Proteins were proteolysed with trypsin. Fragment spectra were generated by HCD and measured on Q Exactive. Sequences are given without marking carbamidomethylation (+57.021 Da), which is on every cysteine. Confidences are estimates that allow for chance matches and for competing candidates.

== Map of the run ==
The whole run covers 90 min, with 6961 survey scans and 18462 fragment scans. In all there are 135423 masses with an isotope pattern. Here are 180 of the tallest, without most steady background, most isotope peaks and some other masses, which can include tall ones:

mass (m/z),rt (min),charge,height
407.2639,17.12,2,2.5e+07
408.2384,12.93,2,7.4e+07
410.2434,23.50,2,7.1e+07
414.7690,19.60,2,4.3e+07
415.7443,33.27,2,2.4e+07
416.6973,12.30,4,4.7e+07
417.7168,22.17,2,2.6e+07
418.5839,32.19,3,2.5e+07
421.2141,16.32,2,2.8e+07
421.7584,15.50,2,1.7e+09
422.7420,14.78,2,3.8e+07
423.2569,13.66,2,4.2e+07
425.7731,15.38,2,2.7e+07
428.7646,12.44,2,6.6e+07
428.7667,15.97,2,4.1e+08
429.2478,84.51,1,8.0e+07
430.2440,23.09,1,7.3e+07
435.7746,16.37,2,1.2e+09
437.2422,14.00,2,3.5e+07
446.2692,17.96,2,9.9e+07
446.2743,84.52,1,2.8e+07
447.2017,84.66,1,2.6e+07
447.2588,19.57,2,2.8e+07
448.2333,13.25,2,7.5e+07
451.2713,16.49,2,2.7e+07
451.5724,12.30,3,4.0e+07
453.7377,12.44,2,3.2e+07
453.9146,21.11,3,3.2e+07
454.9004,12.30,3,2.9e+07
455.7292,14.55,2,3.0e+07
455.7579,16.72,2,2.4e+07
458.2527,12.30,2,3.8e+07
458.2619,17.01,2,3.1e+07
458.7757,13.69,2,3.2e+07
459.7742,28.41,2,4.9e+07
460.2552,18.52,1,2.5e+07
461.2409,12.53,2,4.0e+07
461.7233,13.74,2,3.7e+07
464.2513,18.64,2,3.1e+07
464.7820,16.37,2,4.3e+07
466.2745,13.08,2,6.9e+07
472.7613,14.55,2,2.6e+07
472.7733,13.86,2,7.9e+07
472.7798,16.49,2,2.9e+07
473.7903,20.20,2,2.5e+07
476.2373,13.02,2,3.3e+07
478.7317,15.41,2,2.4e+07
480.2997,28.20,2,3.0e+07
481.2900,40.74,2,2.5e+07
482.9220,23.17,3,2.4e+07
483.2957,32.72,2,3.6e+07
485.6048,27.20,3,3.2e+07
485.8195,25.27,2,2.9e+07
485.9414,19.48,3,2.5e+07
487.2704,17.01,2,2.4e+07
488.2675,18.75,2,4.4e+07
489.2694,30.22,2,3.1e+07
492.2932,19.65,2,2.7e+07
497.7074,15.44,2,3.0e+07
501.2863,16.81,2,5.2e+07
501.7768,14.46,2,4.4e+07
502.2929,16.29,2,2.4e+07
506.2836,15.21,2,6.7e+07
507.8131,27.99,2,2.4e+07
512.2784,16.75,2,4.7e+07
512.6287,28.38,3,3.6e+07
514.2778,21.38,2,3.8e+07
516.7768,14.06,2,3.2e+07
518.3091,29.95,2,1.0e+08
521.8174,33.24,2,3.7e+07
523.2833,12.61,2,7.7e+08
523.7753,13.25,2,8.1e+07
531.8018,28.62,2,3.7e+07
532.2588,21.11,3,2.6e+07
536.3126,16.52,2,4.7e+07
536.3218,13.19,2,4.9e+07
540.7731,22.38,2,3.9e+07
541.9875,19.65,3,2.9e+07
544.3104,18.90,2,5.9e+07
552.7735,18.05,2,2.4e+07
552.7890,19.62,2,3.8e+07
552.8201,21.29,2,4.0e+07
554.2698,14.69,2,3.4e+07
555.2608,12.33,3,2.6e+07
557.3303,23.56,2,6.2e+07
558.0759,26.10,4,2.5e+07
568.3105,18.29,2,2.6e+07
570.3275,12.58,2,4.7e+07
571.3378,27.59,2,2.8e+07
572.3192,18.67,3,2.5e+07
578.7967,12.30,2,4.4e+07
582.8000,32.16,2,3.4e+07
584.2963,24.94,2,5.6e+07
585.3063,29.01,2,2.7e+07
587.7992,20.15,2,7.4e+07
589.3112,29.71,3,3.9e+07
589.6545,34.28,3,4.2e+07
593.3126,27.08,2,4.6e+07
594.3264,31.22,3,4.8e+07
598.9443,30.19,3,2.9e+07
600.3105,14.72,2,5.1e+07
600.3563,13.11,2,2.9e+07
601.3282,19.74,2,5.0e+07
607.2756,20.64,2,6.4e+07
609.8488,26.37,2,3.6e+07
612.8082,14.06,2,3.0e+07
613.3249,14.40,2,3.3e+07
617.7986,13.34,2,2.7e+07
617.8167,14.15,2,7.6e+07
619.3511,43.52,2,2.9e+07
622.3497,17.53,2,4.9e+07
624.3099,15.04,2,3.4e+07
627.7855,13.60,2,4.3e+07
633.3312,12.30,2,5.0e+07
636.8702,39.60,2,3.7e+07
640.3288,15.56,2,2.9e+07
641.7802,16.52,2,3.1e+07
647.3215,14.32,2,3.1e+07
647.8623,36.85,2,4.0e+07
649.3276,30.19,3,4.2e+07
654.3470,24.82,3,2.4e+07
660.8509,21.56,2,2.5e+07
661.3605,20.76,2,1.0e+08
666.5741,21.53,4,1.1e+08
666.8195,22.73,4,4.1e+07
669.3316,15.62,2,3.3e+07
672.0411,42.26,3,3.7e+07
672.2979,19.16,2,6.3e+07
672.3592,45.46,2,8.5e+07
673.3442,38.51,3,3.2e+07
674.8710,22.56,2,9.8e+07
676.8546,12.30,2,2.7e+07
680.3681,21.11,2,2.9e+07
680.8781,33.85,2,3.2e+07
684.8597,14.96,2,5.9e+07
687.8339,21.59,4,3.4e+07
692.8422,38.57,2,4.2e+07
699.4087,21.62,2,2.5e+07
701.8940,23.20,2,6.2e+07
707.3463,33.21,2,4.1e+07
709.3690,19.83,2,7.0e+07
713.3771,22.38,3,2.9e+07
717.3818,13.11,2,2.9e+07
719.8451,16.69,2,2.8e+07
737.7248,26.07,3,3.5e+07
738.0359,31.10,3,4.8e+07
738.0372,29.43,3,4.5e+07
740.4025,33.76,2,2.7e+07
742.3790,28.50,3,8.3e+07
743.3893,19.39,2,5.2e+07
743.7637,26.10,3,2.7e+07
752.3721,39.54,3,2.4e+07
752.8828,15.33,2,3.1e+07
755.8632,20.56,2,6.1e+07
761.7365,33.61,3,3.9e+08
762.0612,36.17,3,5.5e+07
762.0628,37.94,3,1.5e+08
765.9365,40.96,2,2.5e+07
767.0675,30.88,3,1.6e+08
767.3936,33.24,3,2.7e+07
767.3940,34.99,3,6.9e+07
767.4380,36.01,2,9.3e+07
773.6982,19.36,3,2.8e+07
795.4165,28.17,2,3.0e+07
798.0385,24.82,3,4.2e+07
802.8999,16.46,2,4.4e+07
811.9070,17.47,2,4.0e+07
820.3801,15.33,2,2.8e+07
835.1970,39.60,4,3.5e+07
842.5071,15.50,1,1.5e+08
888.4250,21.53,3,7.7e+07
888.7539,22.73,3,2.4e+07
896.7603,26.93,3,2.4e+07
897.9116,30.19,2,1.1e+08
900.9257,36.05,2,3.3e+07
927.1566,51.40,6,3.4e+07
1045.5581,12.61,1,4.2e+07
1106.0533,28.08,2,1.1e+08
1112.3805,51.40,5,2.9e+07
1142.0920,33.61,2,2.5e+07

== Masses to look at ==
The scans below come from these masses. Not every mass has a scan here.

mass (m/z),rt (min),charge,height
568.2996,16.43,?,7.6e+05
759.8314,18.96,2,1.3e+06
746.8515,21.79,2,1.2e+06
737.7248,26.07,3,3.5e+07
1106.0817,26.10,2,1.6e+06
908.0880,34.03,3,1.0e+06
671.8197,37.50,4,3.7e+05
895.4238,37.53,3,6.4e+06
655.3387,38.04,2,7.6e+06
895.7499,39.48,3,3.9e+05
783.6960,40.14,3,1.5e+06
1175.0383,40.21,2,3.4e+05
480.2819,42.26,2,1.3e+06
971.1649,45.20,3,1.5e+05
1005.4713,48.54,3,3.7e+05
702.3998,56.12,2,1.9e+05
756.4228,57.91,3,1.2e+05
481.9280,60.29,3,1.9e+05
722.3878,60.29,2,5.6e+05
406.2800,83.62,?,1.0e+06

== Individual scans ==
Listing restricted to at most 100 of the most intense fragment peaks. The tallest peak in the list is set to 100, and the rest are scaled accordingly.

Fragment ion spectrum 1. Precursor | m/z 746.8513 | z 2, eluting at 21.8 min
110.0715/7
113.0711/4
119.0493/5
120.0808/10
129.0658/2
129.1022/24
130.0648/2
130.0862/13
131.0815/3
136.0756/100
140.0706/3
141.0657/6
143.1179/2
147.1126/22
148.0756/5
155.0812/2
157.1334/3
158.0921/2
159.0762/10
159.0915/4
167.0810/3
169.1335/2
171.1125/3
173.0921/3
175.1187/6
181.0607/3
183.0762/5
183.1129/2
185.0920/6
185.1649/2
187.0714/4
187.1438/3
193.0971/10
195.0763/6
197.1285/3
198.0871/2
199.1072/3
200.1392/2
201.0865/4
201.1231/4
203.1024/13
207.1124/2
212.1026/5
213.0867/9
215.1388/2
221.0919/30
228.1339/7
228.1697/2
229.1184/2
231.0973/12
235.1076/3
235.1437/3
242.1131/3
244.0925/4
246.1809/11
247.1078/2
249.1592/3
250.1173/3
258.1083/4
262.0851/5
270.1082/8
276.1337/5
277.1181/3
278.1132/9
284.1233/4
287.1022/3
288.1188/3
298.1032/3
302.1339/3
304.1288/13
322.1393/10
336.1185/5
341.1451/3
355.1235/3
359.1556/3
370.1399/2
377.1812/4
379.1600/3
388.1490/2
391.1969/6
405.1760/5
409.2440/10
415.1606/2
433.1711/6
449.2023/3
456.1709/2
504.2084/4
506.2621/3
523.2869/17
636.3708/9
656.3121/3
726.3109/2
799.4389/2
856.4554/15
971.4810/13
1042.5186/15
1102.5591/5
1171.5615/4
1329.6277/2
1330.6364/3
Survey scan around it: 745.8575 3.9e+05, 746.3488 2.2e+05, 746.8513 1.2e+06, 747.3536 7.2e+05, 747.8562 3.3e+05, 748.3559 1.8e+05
Suggested sequence: YGTEADGYINYVK (75%)
Marked peaks:
mz,ion
129.1022,y1-18
130.0862,y1-17
131.0815,internal GT-28
136.0756,imm Y
141.0657,internal GT-18
147.1126,y1
159.0762,internal GT
173.0921,internal EA-28
183.0762,internal EA-18
187.0714,internal AD
193.0971,a2
200.1392,internal IN-28
201.0865,internal EA
203.1024,internal TE-28
213.0867,internal TE-18
221.0919,b2
228.1339,internal IN
228.1697,y2-18
231.0973,internal TE
244.0925,internal ADG
246.1809,y2
250.1173,internal NY-28
270.1082,internal GTE-18
278.1132,internal NY
284.1233,internal TEA-18
288.1188,internal GTE
302.1339,internal TEA
304.1288,b3-18
322.1393,b3
336.1185,internal DGY
359.1556,internal GTEA
377.1812,internal NYV
391.1969,internal YIN
409.2440,y3
433.1711,b4-18
449.2023,internal DGYI
504.2084,b5-18
506.2621,y4-17
523.2869,y4
636.3708,y5
656.3121,y12-18(2+)
799.4389,y6
856.4554,y7
971.4810,y8
1042.5186,y9
1171.5615,y10
1329.6277,y12
1330.6364,y12 iso1

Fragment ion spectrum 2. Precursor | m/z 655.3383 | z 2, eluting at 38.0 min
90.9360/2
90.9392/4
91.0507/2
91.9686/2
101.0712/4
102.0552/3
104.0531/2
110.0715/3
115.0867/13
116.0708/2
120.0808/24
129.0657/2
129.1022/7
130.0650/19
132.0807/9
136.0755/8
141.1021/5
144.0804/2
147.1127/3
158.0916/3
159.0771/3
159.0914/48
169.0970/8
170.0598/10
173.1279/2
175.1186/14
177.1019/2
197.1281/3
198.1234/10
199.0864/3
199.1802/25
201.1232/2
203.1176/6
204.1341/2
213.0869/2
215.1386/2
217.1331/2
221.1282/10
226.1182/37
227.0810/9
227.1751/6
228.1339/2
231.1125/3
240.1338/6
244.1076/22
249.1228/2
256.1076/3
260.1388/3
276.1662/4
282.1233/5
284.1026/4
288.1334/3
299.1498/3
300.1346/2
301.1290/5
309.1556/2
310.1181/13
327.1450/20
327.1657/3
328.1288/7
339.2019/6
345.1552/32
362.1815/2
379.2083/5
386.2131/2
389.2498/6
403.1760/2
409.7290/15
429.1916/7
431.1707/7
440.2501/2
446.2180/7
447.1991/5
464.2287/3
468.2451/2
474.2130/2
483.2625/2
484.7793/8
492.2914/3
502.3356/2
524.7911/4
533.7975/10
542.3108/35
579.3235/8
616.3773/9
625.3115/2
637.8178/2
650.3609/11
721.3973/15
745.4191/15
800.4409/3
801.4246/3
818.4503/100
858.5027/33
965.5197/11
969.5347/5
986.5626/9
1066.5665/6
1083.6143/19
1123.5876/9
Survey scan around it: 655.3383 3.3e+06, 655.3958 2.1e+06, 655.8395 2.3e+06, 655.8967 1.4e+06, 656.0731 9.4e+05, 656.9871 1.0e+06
Suggested sequence: WGTFPAASLGFR (99%)
Marked peaks:
mz,ion
120.0808,imm F
141.1021,internal PA-28
158.0916,y1-17
159.0771,internal GT
159.0914,imm W
169.0970,internal PA
173.1279,internal SL-28
175.1186,y1
201.1232,internal SL
221.1282,internal TF-28
231.1125,internal TF-18
240.1338,internal PAA
244.1076,b2
249.1228,internal TF
327.1450,b3-18
327.1657,internal PAAS
345.1552,b3
362.1815,y3-17
379.2083,y3
409.7290,y8(2+)
440.2501,internal PAASL
474.2130,b4-18
483.2625,y9(2+)
492.2914,y4
579.3235,y5
650.3609,y6
721.3973,y7
800.4409,y8-18
801.4246,y8-17
818.4503,y8
965.5197,y9
1066.5665,y10
1123.5876,y11

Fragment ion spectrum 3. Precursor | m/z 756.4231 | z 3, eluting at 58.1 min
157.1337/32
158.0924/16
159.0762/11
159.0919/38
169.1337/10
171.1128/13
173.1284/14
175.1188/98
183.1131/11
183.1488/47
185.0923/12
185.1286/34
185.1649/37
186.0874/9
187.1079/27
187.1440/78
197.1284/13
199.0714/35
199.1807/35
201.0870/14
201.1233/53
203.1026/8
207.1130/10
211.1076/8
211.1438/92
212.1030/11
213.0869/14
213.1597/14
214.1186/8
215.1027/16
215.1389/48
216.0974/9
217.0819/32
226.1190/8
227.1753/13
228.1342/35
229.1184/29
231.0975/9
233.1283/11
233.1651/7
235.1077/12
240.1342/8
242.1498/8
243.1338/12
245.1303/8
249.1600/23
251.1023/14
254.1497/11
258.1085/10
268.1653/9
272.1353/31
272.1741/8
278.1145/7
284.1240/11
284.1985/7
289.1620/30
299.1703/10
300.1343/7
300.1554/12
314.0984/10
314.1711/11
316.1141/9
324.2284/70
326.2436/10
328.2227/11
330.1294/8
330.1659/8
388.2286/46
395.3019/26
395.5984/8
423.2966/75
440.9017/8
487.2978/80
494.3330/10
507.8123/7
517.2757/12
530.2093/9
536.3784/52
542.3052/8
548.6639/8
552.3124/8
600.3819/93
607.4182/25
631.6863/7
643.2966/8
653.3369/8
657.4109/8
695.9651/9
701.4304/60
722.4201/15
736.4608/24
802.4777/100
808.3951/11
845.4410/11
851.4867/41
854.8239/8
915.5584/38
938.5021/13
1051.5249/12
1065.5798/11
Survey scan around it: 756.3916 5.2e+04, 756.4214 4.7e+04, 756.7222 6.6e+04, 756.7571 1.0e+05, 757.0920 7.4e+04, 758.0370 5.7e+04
Suggested sequence: PLLVIAEDVDSEALTTLVVNR (99%)
Marked peaks:
mz,ion
157.1337,internal IA-28
158.0924,y1-17
175.1188,y1
183.1488,a2
185.0923,internal TT-18
185.1286,internal IA
185.1649,internal LV-28
187.1079,internal DV-28
187.1440,internal LT-28
197.1284,internal LT-18
199.0714,internal SE-18
199.1807,internal LL-28
201.0870,internal AE
203.1026,internal TT
211.1438,b2
213.1597,internal LV
214.1186,internal VN
215.1027,internal DV
215.1389,internal LT
217.0819,internal SE
227.1753,internal LL
272.1353,y2-17
284.1985,internal VIA
289.1620,y2
314.1711,internal IAE
316.1141,internal AED
324.2284,b3
326.2436,internal LLV
330.1294,internal DVD
388.2286,y3
395.3019,a4
423.2966,b4
487.2978,y4
536.3784,b5
600.3819,y5
607.4182,b6
701.4304,y6
736.4608,b7
802.4777,y7
851.4867,b8
915.5584,y8
1065.5798,b10

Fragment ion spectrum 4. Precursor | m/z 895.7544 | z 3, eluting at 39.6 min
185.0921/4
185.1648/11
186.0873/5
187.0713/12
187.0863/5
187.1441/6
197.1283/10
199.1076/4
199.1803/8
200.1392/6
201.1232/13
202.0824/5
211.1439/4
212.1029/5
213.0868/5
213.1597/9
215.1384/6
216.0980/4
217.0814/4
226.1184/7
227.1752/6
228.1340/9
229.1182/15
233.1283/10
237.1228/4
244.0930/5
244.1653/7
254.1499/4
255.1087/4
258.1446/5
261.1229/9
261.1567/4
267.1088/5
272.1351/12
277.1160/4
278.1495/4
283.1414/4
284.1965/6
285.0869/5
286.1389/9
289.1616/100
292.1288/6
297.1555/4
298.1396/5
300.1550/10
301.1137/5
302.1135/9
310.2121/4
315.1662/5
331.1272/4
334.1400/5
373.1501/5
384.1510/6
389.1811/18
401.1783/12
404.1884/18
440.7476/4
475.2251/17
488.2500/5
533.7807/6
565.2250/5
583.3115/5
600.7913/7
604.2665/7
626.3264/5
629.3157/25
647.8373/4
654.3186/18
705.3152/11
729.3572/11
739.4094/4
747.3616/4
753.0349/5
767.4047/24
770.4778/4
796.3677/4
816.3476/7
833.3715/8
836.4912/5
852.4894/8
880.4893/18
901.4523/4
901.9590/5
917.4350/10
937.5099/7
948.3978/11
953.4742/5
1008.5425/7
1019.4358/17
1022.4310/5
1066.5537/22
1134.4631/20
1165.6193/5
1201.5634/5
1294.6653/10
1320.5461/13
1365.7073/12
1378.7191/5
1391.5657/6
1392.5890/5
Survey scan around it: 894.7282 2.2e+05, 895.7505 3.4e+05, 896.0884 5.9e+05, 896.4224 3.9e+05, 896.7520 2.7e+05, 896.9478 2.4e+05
Suggested sequence: ERDPGVLIGEVEAWDADQTEAN[Deamidated]NR (95%); or REDPGVLIGEVEAWDADQTEAN[Deamidated]NR (5%)
Marked peaks for the first candidate:
mz,ion
185.0921,internal DP-28
185.1648,internal VL-28
187.0713,internal GE
199.1803,internal LI-28
201.1232,internal EV-28
213.0868,internal DP
213.1597,internal VL
216.0980,internal DQ-28
227.1752,internal LI
229.1182,internal EV
244.0930,internal DQ
254.1499,internal PGV
272.1351,y2-17
284.1965,internal LIG
286.1389,internal GEV
289.1616,y2
300.1550,internal IGE
301.1137,internal AN[Deamidated]N
302.1135,internal WD
373.1501,internal AWD
384.1510,b3-17
401.1783,b3
404.1884,y3
440.7476,b8(2+)
475.2251,y4
533.7807,b10(2+)
583.3115,b11(2+)
604.2665,y5
626.3264,a6
647.8373,b12(2+)
654.3186,b6
705.3152,y6
739.4094,a7
767.4047,b7
816.3476,y7-17
833.3715,y7
852.4894,a8
880.4893,b8
937.5099,b9
948.3978,y8
1019.4358,y9
1066.5537,b10
1134.4631,y10
1165.6193,b11
1294.6653,b12
1320.5461,y11
1365.7073,b13
1391.5657,y12

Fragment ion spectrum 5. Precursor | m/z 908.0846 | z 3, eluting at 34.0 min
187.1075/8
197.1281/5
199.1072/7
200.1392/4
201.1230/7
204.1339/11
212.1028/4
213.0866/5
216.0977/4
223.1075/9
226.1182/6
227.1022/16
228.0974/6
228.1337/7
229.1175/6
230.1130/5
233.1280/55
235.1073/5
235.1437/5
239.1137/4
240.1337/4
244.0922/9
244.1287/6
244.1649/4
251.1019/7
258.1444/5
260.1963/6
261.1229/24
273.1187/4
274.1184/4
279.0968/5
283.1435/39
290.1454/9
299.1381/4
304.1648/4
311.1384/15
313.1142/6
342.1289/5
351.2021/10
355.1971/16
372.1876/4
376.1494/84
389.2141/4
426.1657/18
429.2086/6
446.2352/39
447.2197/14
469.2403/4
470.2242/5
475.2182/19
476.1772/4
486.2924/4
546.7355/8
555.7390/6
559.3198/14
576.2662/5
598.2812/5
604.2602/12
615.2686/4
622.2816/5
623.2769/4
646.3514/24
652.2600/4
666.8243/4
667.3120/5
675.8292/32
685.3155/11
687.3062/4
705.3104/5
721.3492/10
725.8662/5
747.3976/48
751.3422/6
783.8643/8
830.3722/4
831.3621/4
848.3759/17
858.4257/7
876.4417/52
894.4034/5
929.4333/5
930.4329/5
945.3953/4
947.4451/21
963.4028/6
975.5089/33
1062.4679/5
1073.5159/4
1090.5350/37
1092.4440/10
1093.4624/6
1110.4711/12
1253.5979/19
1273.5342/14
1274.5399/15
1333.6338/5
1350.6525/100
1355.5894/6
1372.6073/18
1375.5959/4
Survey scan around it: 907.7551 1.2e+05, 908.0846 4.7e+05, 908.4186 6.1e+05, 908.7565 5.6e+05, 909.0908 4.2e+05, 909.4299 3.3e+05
Suggested sequence: YFDPEKNESYVPYDVETSIGVDR (90%)
Marked peaks:
mz,ion
197.1281,internal VP
199.1072,internal PE-28
201.1230,internal SI
213.0866,internal DP
216.0977,internal NE-28
223.1075,internal SY-28
227.1022,internal PE
229.1175,internal VE
233.1280,internal PY-28
240.1337,internal EK-18
244.0922,internal NE
251.1019,internal SY
258.1444,internal EK
261.1229,internal PY
273.1187,y2-17
279.0968,internal YD
283.1435,a2
290.1454,y2
311.1384,b2
342.1289,internal DPE
355.1971,internal PEK
372.1876,y3-17
376.1494,internal PYD
389.2141,y3
426.1657,b3
429.2086,y4-17
446.2352,y4
447.2197,internal SYVP
469.2403,internal PEKN
470.2242,internal DPEK
475.2182,internal VPYD
546.7355,b9-18(2+)
555.7390,b9(2+)
559.3198,y5
598.2812,internal PEKNE
604.2602,internal PYDVE
646.3514,y6
652.2600,b5
666.8243,y12-18(2+)
667.3120,y12-17(2+)
675.8292,y12(2+)
685.3155,internal PEKNES
705.3104,internal PYDVET
747.3976,y7
858.4257,y8-18
876.4417,y8
894.4034,b7
975.5089,y9
1073.5159,y10-17
1090.5350,y10
1110.4711,b9
1253.5979,y11
1273.5342,b10
1274.5399,b10 iso1
1333.6338,y12-17
1350.6525,y12
1372.6073,b11

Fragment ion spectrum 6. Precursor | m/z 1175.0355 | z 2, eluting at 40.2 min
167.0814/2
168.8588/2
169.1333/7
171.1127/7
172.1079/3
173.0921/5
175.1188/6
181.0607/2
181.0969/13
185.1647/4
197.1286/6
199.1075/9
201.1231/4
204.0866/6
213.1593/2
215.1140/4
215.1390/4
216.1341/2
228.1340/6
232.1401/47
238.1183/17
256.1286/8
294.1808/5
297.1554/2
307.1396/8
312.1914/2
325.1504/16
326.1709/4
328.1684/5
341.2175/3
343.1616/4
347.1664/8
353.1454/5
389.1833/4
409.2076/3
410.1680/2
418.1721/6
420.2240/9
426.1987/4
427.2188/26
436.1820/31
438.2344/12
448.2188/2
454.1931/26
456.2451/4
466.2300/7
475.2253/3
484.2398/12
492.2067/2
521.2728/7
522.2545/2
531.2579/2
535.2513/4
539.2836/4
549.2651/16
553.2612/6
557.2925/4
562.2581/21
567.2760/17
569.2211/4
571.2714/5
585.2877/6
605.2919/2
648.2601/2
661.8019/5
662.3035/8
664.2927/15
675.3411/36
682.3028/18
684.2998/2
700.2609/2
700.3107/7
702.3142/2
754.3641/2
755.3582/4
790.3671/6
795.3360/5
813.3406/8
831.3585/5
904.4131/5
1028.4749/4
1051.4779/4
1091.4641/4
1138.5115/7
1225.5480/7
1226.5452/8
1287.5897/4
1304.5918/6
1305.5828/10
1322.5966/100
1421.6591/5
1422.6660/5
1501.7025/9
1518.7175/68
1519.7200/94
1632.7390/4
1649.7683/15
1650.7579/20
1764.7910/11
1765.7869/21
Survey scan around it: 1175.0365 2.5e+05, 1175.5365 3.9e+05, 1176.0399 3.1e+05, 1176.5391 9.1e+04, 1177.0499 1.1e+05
Suggested sequence: ESGPTLDMPVPSSFNDISQDGR (99%)
Marked peaks:
mz,ion
169.1333,internal PV-28
171.1127,internal PT-28
175.1188,y1
181.0969,internal PT-18
197.1286,internal PV
199.1075,internal PT
201.1231,internal IS
215.1140,y2-17
215.1390,internal TL
232.1401,y2
238.1183,internal GPT-18
256.1286,internal GPT
294.1808,internal PVP
312.1914,internal PTL
328.1684,internal MPV
343.1616,internal NDI
347.1664,y3
353.1454,b4-18
427.2188,internal PTLD
436.1820,internal SSFN
454.1931,b5-18
475.2253,y4
557.2925,a6
562.2581,y5
567.2760,b6-18
585.2877,b6
648.2601,internal PSSFND
661.8019,y12(2+)
675.3411,y6
682.3028,b7-18
700.3107,b7
790.3671,y7
813.3406,b8-18
831.3585,b8
904.4131,y8
1051.4779,y9
1138.5115,y10
1225.5480,y11
1226.5452,y11 iso1
1304.5918,y12-18
1322.5966,y12
1421.6591,y13
1422.6660,y13 iso1
1501.7025,y14-17
1518.7175,y14
1519.7200,y14 iso1
1632.7390,y15-17
1649.7683,y15
1650.7579,y15 iso1
1764.7910,y16
1765.7869,y16 iso1

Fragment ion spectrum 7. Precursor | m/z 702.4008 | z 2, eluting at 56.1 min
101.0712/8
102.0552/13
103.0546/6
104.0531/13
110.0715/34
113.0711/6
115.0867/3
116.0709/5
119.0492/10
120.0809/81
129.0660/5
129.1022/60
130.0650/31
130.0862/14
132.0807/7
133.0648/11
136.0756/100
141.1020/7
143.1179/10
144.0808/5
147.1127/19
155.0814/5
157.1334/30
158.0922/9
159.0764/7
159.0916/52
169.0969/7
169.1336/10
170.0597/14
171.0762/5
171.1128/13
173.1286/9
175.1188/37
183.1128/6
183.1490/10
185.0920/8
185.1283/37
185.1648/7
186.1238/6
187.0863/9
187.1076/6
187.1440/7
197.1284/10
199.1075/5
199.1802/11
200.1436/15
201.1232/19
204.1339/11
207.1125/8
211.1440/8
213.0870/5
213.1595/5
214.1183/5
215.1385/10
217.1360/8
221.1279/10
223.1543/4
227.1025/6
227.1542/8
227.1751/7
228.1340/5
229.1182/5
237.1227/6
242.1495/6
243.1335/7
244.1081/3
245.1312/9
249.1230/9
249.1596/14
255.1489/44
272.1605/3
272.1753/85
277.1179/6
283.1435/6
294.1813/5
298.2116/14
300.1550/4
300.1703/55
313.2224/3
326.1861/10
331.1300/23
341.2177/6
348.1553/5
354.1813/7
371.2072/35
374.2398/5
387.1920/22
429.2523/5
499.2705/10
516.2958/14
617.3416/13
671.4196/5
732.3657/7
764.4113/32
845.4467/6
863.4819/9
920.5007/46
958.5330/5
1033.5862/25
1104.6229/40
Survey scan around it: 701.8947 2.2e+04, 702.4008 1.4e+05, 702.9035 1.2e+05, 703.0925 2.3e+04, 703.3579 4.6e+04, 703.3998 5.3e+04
Suggested sequence: WLALGVFTPLMR (99%)
Marked peaks:
mz,ion
104.0531,imm M
120.0809,imm F
158.0922,y1-17
159.0916,imm W
175.1188,y1
242.1495,internal ALG
272.1753,a2
298.2116,internal LAL
300.1703,b2
341.2177,internal ALGV
371.2072,b3
499.2705,y4-17
516.2958,y4
617.3416,y5
764.4113,y6
863.4819,y7
920.5007,y8
1033.5862,y9
1104.6229,y10

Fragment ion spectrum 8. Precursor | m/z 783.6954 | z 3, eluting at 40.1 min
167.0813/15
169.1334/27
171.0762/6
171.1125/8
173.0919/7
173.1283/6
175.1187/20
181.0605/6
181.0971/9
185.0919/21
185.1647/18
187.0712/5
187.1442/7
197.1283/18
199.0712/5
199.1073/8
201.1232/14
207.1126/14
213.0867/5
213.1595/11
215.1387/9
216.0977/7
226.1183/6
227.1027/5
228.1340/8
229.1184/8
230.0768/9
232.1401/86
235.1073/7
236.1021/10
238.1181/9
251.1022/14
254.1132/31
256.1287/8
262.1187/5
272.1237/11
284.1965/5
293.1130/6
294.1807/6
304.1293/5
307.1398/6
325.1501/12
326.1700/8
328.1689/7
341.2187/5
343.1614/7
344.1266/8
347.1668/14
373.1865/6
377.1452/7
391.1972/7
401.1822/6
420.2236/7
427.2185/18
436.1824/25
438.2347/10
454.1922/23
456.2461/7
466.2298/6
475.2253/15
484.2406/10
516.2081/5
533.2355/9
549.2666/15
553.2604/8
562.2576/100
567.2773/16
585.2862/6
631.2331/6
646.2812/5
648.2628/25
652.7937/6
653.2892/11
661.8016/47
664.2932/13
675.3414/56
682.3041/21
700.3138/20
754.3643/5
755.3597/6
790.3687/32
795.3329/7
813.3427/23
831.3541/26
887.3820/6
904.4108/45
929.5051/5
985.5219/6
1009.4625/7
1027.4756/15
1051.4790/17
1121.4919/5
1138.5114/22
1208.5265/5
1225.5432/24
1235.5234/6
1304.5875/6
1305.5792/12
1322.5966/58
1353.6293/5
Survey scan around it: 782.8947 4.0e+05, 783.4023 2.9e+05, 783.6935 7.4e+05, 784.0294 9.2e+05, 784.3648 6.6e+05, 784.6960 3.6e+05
Same neutral mass as scan 6, at another charge and at about the same time. Shared peaks include that scan's y6, y7, y8, y9, y10, y11, y12 and y12(2+).
Suggested sequence: ESGPTLDMPVPSSFNDISQDGR (99%)
Marked peaks:
mz,ion
167.0813,internal PS-18
169.1334,internal PV-28
171.1125,internal PT-28
173.1283,internal IS-28
175.1187,y1
181.0971,internal PT-18
185.0919,internal PS
187.1442,internal TL-28
197.1283,internal PV
199.0712,b2-18
199.1073,internal PT
201.1232,internal IS
207.1126,internal SF-28
215.1387,internal TL
216.0977,internal SQ
229.1184,internal LD
230.0768,internal ND
232.1401,y2
235.1073,internal SF
238.1181,y4(2+)
254.1132,internal PSS-18
256.1287,internal GPT
262.1187,internal FN
272.1237,internal PSS
294.1807,internal PVP
328.1689,internal MPV
343.1614,internal NDI
344.1266,internal DMP
347.1668,y3
377.1452,internal FND
427.2185,internal PTLD
436.1824,internal SSFN
454.1922,b5-18
475.2253,y4
533.2355,internal PSSFN
562.2576,y5
567.2773,b6-18
585.2862,b6
648.2628,internal PSSFND
652.7937,y12-18(2+)
653.2892,y12-17(2+)
661.8016,y12(2+)
675.3414,y6
682.3041,b7-18
700.3138,b7
790.3687,y7
813.3427,b8-18
831.3541,b8
887.3820,y8-17
904.4108,y8
1009.4625,b10-18
1027.4756,b10
1051.4790,y9
1121.4919,y10-17
1138.5114,y10
1208.5265,y11-17
1225.5432,y11
1304.5875,y12-18
1305.5792,y12-17
1322.5966,y12

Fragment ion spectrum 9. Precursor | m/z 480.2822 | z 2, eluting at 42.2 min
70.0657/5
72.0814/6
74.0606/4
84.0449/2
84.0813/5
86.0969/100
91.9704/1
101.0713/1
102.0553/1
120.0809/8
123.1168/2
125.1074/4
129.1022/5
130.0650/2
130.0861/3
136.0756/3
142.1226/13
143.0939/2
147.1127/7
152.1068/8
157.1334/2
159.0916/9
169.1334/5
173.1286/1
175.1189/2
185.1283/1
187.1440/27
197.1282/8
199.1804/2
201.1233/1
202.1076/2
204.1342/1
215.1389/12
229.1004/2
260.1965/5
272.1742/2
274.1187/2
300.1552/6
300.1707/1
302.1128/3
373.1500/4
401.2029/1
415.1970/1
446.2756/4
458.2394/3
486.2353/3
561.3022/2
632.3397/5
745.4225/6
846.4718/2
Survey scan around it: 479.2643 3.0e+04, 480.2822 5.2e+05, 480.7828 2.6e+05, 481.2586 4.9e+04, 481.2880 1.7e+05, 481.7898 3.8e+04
Suggested sequence: LTLADWLK (99%)
Marked peaks:
mz,ion
74.0606,imm T
84.0813,imm K-17
86.0969,imm L/I
129.1022,y1-18
130.0861,y1-17
147.1127,y1
157.1334,internal LA-28
159.0916,imm W
185.1283,internal LA
187.1440,a2
197.1282,b2-18
215.1389,b2
260.1965,y2
272.1742,internal WL-28
274.1187,internal DW-28
300.1552,internal LAD
300.1707,internal WL
302.1128,internal DW
373.1500,internal ADW
401.2029,internal TLAD
415.1970,internal DWL
446.2756,y3
486.2353,internal LADW
561.3022,y4
632.3397,y5
745.4225,y6
846.4718,y7

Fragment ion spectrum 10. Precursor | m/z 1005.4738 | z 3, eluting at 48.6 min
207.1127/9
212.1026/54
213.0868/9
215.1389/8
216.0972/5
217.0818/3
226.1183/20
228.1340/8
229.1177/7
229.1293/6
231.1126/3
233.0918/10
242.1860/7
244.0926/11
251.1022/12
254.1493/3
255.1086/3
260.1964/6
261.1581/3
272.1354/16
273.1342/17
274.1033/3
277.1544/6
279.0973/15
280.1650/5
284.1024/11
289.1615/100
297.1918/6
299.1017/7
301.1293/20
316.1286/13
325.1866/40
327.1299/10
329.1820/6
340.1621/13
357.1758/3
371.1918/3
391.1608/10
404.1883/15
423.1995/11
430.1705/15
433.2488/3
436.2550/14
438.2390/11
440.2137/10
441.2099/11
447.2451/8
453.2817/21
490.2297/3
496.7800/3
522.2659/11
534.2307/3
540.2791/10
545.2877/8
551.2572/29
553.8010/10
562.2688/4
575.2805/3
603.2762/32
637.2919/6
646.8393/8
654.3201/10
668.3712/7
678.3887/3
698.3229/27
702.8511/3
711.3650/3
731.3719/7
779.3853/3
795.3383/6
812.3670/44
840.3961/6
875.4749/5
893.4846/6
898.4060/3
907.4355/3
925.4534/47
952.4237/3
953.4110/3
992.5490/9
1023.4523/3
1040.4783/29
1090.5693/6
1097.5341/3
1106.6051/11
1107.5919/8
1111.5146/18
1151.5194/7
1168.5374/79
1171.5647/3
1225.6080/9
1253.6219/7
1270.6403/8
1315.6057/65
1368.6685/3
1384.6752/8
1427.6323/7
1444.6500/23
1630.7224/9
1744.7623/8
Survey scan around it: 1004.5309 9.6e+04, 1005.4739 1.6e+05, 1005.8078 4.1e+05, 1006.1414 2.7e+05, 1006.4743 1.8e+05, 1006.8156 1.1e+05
Suggested sequence: YDPNLKPQNTVNWEFGADLNFFDNR (99%)
Marked peaks:
mz,ion
212.1026,internal PN
213.0868,internal DP
216.0972,internal NT
226.1183,internal PQ
228.1340,internal NL
229.1177,internal DL
242.1860,internal LK
244.0926,internal GAD
251.1022,a2
272.1354,y2-17
273.1342,internal NW-28
279.0973,b2
289.1615,y2
301.1293,internal NW
316.1286,internal WE
325.1866,internal PNL
327.1299,internal DPN
340.1621,internal PQN
357.1758,internal GADL
391.1608,internal FGAD
404.1883,y3
430.1705,internal NWE
440.2137,internal DPNL
441.2099,internal PQNT
453.2817,internal PNLK
490.2297,internal DLNF
534.2307,y4-17
540.2791,internal PQNTV
551.2572,y4
575.2805,a5
603.2762,b5
654.3201,internal PQNTVN
678.3887,internal PNLKPQ
698.3229,y5
731.3719,b6
795.3383,y6-17
812.3670,y6
907.4355,y7-18
925.4534,y7
1023.4523,y8-17
1040.4783,y8
1111.5146,y9
1151.5194,y10-17
1168.5374,y10
1171.5647,b10
1253.6219,b11-17
1270.6403,b11
1315.6057,y11
1368.6685,y23(2+)
1384.6752,b12
1427.6323,y12-17
1444.6500,y12
1630.7224,y13
1744.7623,y14

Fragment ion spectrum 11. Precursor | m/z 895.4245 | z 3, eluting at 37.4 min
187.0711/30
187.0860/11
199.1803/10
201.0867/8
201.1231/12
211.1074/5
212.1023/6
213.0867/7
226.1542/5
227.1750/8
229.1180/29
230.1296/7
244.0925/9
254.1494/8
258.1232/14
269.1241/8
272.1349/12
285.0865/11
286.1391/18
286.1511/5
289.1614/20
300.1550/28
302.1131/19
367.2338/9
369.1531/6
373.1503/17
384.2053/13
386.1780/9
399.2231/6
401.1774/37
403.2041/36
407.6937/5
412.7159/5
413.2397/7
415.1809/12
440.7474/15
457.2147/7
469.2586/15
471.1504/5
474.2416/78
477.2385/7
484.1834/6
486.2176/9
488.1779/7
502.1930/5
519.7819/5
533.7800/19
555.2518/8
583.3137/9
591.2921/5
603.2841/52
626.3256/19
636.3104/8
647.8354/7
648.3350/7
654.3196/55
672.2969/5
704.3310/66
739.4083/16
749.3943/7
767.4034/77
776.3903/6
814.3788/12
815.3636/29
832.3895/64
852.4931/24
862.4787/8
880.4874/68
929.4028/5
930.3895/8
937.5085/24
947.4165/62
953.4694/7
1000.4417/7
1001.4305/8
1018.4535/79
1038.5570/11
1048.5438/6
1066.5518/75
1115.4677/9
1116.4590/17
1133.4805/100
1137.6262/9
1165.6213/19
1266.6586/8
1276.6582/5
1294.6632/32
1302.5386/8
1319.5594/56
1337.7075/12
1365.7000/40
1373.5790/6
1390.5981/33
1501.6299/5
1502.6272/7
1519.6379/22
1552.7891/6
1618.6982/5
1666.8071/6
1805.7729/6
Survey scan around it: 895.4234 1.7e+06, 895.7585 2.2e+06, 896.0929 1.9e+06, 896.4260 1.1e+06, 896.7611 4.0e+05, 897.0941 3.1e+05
Against scan 4, the neutral mass is about 0.99 Da lighter. Recurring here: that scan's b10, b10(2+), b11, b11(2+), b12, b12(2+), b13 and y2. Moved by the same mass: that scan's y3 to 403.2041, y4 to 474.2416, y5 to 603.2841, y6 to 704.3310, y7 to 832.3895.
Suggested sequence: ERDPGVLIGEVEAWDADQTEANNR (99%)
Marked peaks:
mz,ion
187.0711,internal GE
199.1803,internal LI-28
201.0867,internal EA
201.1231,internal EV-28
211.1074,internal EV-18
213.0867,internal DP
227.1750,internal LI
229.1180,internal EV
230.1296,internal AW-28
244.0925,internal DQ
254.1494,internal PGV
258.1232,internal AW
269.1241,b2-17
272.1349,y2-17
286.1391,internal GEV
286.1511,b2
289.1614,y2
300.1550,internal IGE
302.1131,internal WD
367.2338,internal PGVL
373.1503,internal AWD
384.2053,b7(2+)
386.1780,y3-17
399.2231,internal IGEV
401.1774,b3
403.2041,y3
407.6937,y7-18(2+)
413.2397,internal LIGE
415.1809,internal GEVE
440.7474,b8(2+)
457.2147,y4-17
469.2586,b9(2+)
474.2416,y4
488.1779,internal WDAD
502.1930,internal EAWD
533.7800,b10(2+)
555.2518,b5
583.3137,b11(2+)
603.2841,y5
626.3256,a6
636.3104,b6-18
647.8354,b12(2+)
648.3350,b12(2+) iso1
654.3196,b6
704.3310,y6
739.4083,a7
749.3943,b7-18
767.4034,b7
776.3903,b14(2+)
814.3788,y7-18
815.3636,y7-17
832.3895,y7
852.4931,a8
862.4787,b8-18
880.4874,b8
929.4028,y8-18
930.3895,y8-17
937.5085,b9
947.4165,y8
1000.4417,y9-18
1001.4305,y9-17
1018.4535,y9
1038.5570,a10
1048.5438,b10-18
1066.5518,b10
1115.4677,y10-18
1116.4590,y10-17
1133.4805,y10
1137.6262,a11
1165.6213,b11
1276.6582,b12-18
1294.6632,b12
1302.5386,y11-17
1319.5594,y11
1337.7075,a13
1365.7000,b13
1373.5790,y12-17
1390.5981,y12
1501.6299,y13-18
1502.6272,y13-18 iso1
1519.6379,y13
1618.6982,y14
1666.8071,b15

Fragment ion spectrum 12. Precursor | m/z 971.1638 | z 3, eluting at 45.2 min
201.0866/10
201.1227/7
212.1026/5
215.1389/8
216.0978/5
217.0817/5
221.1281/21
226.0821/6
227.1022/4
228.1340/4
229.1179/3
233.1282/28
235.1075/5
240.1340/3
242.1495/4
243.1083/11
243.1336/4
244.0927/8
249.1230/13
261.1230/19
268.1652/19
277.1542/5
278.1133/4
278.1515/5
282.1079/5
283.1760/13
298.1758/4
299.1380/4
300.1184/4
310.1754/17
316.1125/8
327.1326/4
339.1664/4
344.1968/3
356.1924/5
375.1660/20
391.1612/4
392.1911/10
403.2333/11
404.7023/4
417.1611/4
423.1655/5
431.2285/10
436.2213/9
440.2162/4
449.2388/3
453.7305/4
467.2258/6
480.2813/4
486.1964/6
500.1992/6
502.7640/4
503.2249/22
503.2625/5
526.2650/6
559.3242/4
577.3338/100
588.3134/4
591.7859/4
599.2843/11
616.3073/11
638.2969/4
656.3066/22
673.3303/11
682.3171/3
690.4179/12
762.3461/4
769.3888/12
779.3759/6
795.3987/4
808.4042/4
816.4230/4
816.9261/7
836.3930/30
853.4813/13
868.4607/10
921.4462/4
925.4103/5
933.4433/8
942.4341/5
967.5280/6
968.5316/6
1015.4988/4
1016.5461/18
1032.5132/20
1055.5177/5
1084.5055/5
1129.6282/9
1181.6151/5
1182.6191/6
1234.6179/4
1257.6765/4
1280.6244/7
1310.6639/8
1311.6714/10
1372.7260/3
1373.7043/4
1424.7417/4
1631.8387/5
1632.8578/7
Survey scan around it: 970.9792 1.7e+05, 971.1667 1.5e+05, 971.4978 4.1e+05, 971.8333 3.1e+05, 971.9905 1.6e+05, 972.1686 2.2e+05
Suggested sequence: FTPGKNEFYPVPYNQLYYIPGLYK (99%)
Marked peaks:
mz,ion
221.1281,a2
249.1230,b2
268.1652,internal IPG
283.1760,internal PGK
310.1754,y2
356.1924,internal NQL
375.1660,internal PYN
391.1612,internal NEF
431.2285,internal YIPG
440.2162,internal LYY
480.2813,y4
503.2249,internal PYNQ
526.2650,internal PGKNE
577.3338,y5
616.3073,internal PYNQL
673.3303,internal PGKNEF
690.4179,y6
779.3759,internal PYNQLY
816.4230,y13(2+)
816.9261,y13(2+) iso1
853.4813,y7
921.4462,b8
1016.5461,y8
1084.5055,b9
1129.6282,y9
1257.6765,y10
1280.6244,b11
1373.7043,y23-18(2+)
1631.8387,y13

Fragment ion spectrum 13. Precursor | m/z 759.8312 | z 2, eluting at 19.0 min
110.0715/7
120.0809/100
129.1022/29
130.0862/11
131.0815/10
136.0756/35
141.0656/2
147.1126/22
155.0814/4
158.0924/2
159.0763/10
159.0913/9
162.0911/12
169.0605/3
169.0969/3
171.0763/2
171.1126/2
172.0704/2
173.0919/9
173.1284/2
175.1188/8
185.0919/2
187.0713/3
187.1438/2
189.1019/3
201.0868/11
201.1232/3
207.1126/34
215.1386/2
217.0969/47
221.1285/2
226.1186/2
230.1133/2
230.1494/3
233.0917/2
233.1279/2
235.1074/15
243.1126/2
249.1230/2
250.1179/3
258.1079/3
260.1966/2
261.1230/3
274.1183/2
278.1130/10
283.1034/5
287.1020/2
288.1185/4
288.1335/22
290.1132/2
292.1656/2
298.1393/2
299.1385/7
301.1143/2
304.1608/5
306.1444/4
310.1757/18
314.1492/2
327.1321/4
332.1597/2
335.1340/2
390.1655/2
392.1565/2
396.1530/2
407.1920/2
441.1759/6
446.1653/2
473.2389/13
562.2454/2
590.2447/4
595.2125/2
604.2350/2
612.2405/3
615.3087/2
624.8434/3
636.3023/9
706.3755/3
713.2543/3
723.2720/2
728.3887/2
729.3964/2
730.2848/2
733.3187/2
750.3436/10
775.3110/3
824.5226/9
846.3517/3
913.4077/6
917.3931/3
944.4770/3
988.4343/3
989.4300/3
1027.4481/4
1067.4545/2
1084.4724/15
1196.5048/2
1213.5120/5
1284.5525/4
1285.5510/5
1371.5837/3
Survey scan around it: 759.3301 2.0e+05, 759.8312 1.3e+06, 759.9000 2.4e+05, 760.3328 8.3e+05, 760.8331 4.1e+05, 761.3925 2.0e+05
Suggested sequence: FSAEGNYNYYYK (99%)
Marked peaks:
mz,ion
120.0809,imm F
129.1022,y1-18
130.0862,y1-17
131.0815,internal SA-28
136.0756,imm Y
141.0656,internal SA-18
147.1126,y1
159.0763,internal SA
169.0605,internal EG-18
172.0704,internal GN
173.0919,internal AE-28
187.0713,internal EG
201.0868,internal AE
207.1126,a2
217.0969,b2-18
235.1074,b2
250.1179,internal NY-28
258.1079,internal AEG
278.1130,internal NY
283.1034,internal EGN-18
288.1185,internal SAE
288.1335,b3-18
292.1656,y2-18
299.1385,internal YY-28
301.1143,internal EGN
306.1444,b3
310.1757,y2
327.1321,internal YY
335.1340,internal GNY
392.1565,internal NYN
441.1759,internal YNY
473.2389,y3
604.2350,internal YNYY
636.3023,y4
733.3187,y5-17
750.3436,y5
913.4077,y6
1027.4481,y7
1067.4545,y8-17
1084.4724,y8
1213.5120,y9
1284.5525,y10
1285.5510,y10 iso1
1371.5837,y11

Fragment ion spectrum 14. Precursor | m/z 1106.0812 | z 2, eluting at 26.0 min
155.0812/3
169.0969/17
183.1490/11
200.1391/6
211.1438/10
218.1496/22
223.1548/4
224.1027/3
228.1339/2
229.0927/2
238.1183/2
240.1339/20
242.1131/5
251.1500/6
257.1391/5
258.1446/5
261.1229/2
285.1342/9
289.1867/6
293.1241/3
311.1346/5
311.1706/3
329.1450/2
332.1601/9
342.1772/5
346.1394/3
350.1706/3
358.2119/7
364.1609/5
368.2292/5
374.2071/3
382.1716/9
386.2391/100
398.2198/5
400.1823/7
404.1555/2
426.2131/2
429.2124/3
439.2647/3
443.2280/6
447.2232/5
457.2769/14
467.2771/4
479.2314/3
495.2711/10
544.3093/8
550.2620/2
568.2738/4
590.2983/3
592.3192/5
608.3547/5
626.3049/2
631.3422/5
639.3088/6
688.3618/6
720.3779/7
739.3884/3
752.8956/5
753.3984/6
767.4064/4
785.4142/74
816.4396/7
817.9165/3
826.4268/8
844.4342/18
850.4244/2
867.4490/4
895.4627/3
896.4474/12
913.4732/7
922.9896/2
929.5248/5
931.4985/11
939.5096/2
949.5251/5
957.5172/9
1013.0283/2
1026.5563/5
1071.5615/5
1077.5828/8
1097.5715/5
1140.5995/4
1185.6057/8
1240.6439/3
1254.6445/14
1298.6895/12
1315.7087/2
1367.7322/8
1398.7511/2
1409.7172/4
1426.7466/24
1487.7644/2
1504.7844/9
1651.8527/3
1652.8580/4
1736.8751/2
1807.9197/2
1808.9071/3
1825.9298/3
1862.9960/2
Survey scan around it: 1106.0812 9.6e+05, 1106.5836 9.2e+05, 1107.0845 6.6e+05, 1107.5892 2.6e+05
Suggested sequence: VSYPIFHINNIQPGSSAPAAK (99%)
Marked peaks:
mz,ion
155.0812,internal PG
169.0969,b2-18
183.1490,internal PI-28
200.1391,y2-18
211.1438,internal PI
218.1496,y2
223.1548,internal HI-28
224.1027,internal PGS-18
228.1339,internal IN
229.0927,internal NN
240.1339,internal APA
242.1131,internal PGS
251.1500,internal HI
257.1391,internal FH-28
261.1229,internal YP
285.1342,internal FH
289.1867,y3
311.1706,internal APAA
329.1450,internal PGSS
332.1601,b3-18
342.1772,internal INN
350.1706,b3
358.2119,internal PIF
368.2292,y4-18
374.2071,internal YPI
386.2391,y4
398.2198,internal IFH
400.1823,internal PGSSA
429.2124,b4-18
447.2232,b4
457.2769,y5
495.2711,internal PIFH
544.3093,y6
608.3547,internal PIFHI
631.3422,y7
688.3618,y8
752.8956,y15(2+)
753.3984,b13-18(2+)
767.4064,y9-18
785.4142,y9
816.4396,a7
817.9165,y16-17(2+)
826.4268,y16(2+)
844.4342,b7
895.4627,y10-18
896.4474,y10-17
913.4732,y10
922.9896,y18-17(2+)
929.5248,a8
931.4985,y18(2+)
939.5096,b8-18
957.5172,b8
1013.0283,y19(2+)
1026.5563,y11
1071.5615,b9
1097.5715,precursor-17(2+)
1140.5995,y12
1185.6057,b10
1254.6445,y13
1298.6895,b11
1367.7322,y14
1398.7511,a12
1409.7172,b12-17
1426.7466,b12
1487.7644,y15-17
1504.7844,y15
1651.8527,y16
1652.8580,y16 iso1
1736.8751,b16-18
1807.9197,b17-18
1808.9071,b17-17
1825.9298,b17

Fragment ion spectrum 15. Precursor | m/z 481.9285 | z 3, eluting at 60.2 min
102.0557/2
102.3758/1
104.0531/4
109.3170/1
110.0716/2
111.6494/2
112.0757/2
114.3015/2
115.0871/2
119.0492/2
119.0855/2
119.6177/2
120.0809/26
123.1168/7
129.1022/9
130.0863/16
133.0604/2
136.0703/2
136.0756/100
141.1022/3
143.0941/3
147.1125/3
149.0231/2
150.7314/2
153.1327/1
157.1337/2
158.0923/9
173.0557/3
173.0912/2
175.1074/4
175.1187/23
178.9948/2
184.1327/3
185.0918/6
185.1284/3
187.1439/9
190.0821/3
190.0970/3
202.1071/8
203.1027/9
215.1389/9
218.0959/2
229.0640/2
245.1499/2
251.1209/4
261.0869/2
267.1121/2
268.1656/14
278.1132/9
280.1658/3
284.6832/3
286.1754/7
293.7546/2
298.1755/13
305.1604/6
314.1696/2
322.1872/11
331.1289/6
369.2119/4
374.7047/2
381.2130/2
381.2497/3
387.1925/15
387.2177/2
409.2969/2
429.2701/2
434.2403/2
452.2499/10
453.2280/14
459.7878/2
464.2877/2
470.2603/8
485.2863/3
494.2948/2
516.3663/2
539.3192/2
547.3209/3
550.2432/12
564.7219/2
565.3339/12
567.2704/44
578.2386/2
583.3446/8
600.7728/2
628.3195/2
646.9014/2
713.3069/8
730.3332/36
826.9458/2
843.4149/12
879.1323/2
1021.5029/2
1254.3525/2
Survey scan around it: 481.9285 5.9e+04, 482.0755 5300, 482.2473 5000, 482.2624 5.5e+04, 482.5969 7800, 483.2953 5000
Suggested sequence: TTIATLLYNMFR (99%)
Marked peaks:
mz,ion
104.0531,imm M
120.0809,imm F
136.0756,imm Y
157.1337,internal IA-28
158.0923,y1-17
173.0912,internal AT
175.1074,a2
175.1187,y1
185.0918,b2-18
185.1284,internal IA
187.1439,internal TI-28
203.1027,b2
215.1389,internal TI
268.1656,internal TIA-18
278.1132,internal YN
286.1754,internal TIA
298.1755,b3-18
305.1604,y2-17
322.1872,y2
369.2119,b4-18
453.2280,y3
470.2603,b5-18
550.2432,y4-17
567.2704,y4
583.3446,b6-18
713.3069,y5-17
730.3332,y5
843.4149,y6

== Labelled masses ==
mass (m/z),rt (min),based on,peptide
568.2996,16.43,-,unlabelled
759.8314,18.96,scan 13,FSAEGNYNYYYK
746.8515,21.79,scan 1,YGTEADGYINYVK (uncertain)
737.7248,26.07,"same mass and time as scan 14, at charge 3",VSYPIFHINNIQPGSSAPAAK
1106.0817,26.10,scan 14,VSYPIFHINNIQPGSSAPAAK
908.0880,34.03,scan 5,YFDPEKNESYVPYDVETSIGVDR
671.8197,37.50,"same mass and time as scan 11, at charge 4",ERDPGVLIGEVEAWDADQTEANNR
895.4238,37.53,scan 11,ERDPGVLIGEVEAWDADQTEANNR
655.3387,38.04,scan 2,WGTFPAASLGFR
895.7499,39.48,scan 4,ERDPGVLIGEVEAWDADQTEAN[Deamidated]NR
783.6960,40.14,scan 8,ESGPTLDMPVPSSFNDISQDGR
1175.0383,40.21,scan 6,ESGPTLDMPVPSSFNDISQDGR
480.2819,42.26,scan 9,LTLADWLK
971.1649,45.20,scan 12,FTPGKNEFYPVPYNQLYYIPGLYK
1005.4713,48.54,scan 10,YDPNLKPQNTVNWEFGADLNFFDNR
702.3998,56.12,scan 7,WLALGVFTPLMR
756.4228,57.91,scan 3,PLLVIAEDVDSEALTTLVVNR
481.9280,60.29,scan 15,TTIATLLYNMFR
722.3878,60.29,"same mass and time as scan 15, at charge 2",TTIATLLYNMFR
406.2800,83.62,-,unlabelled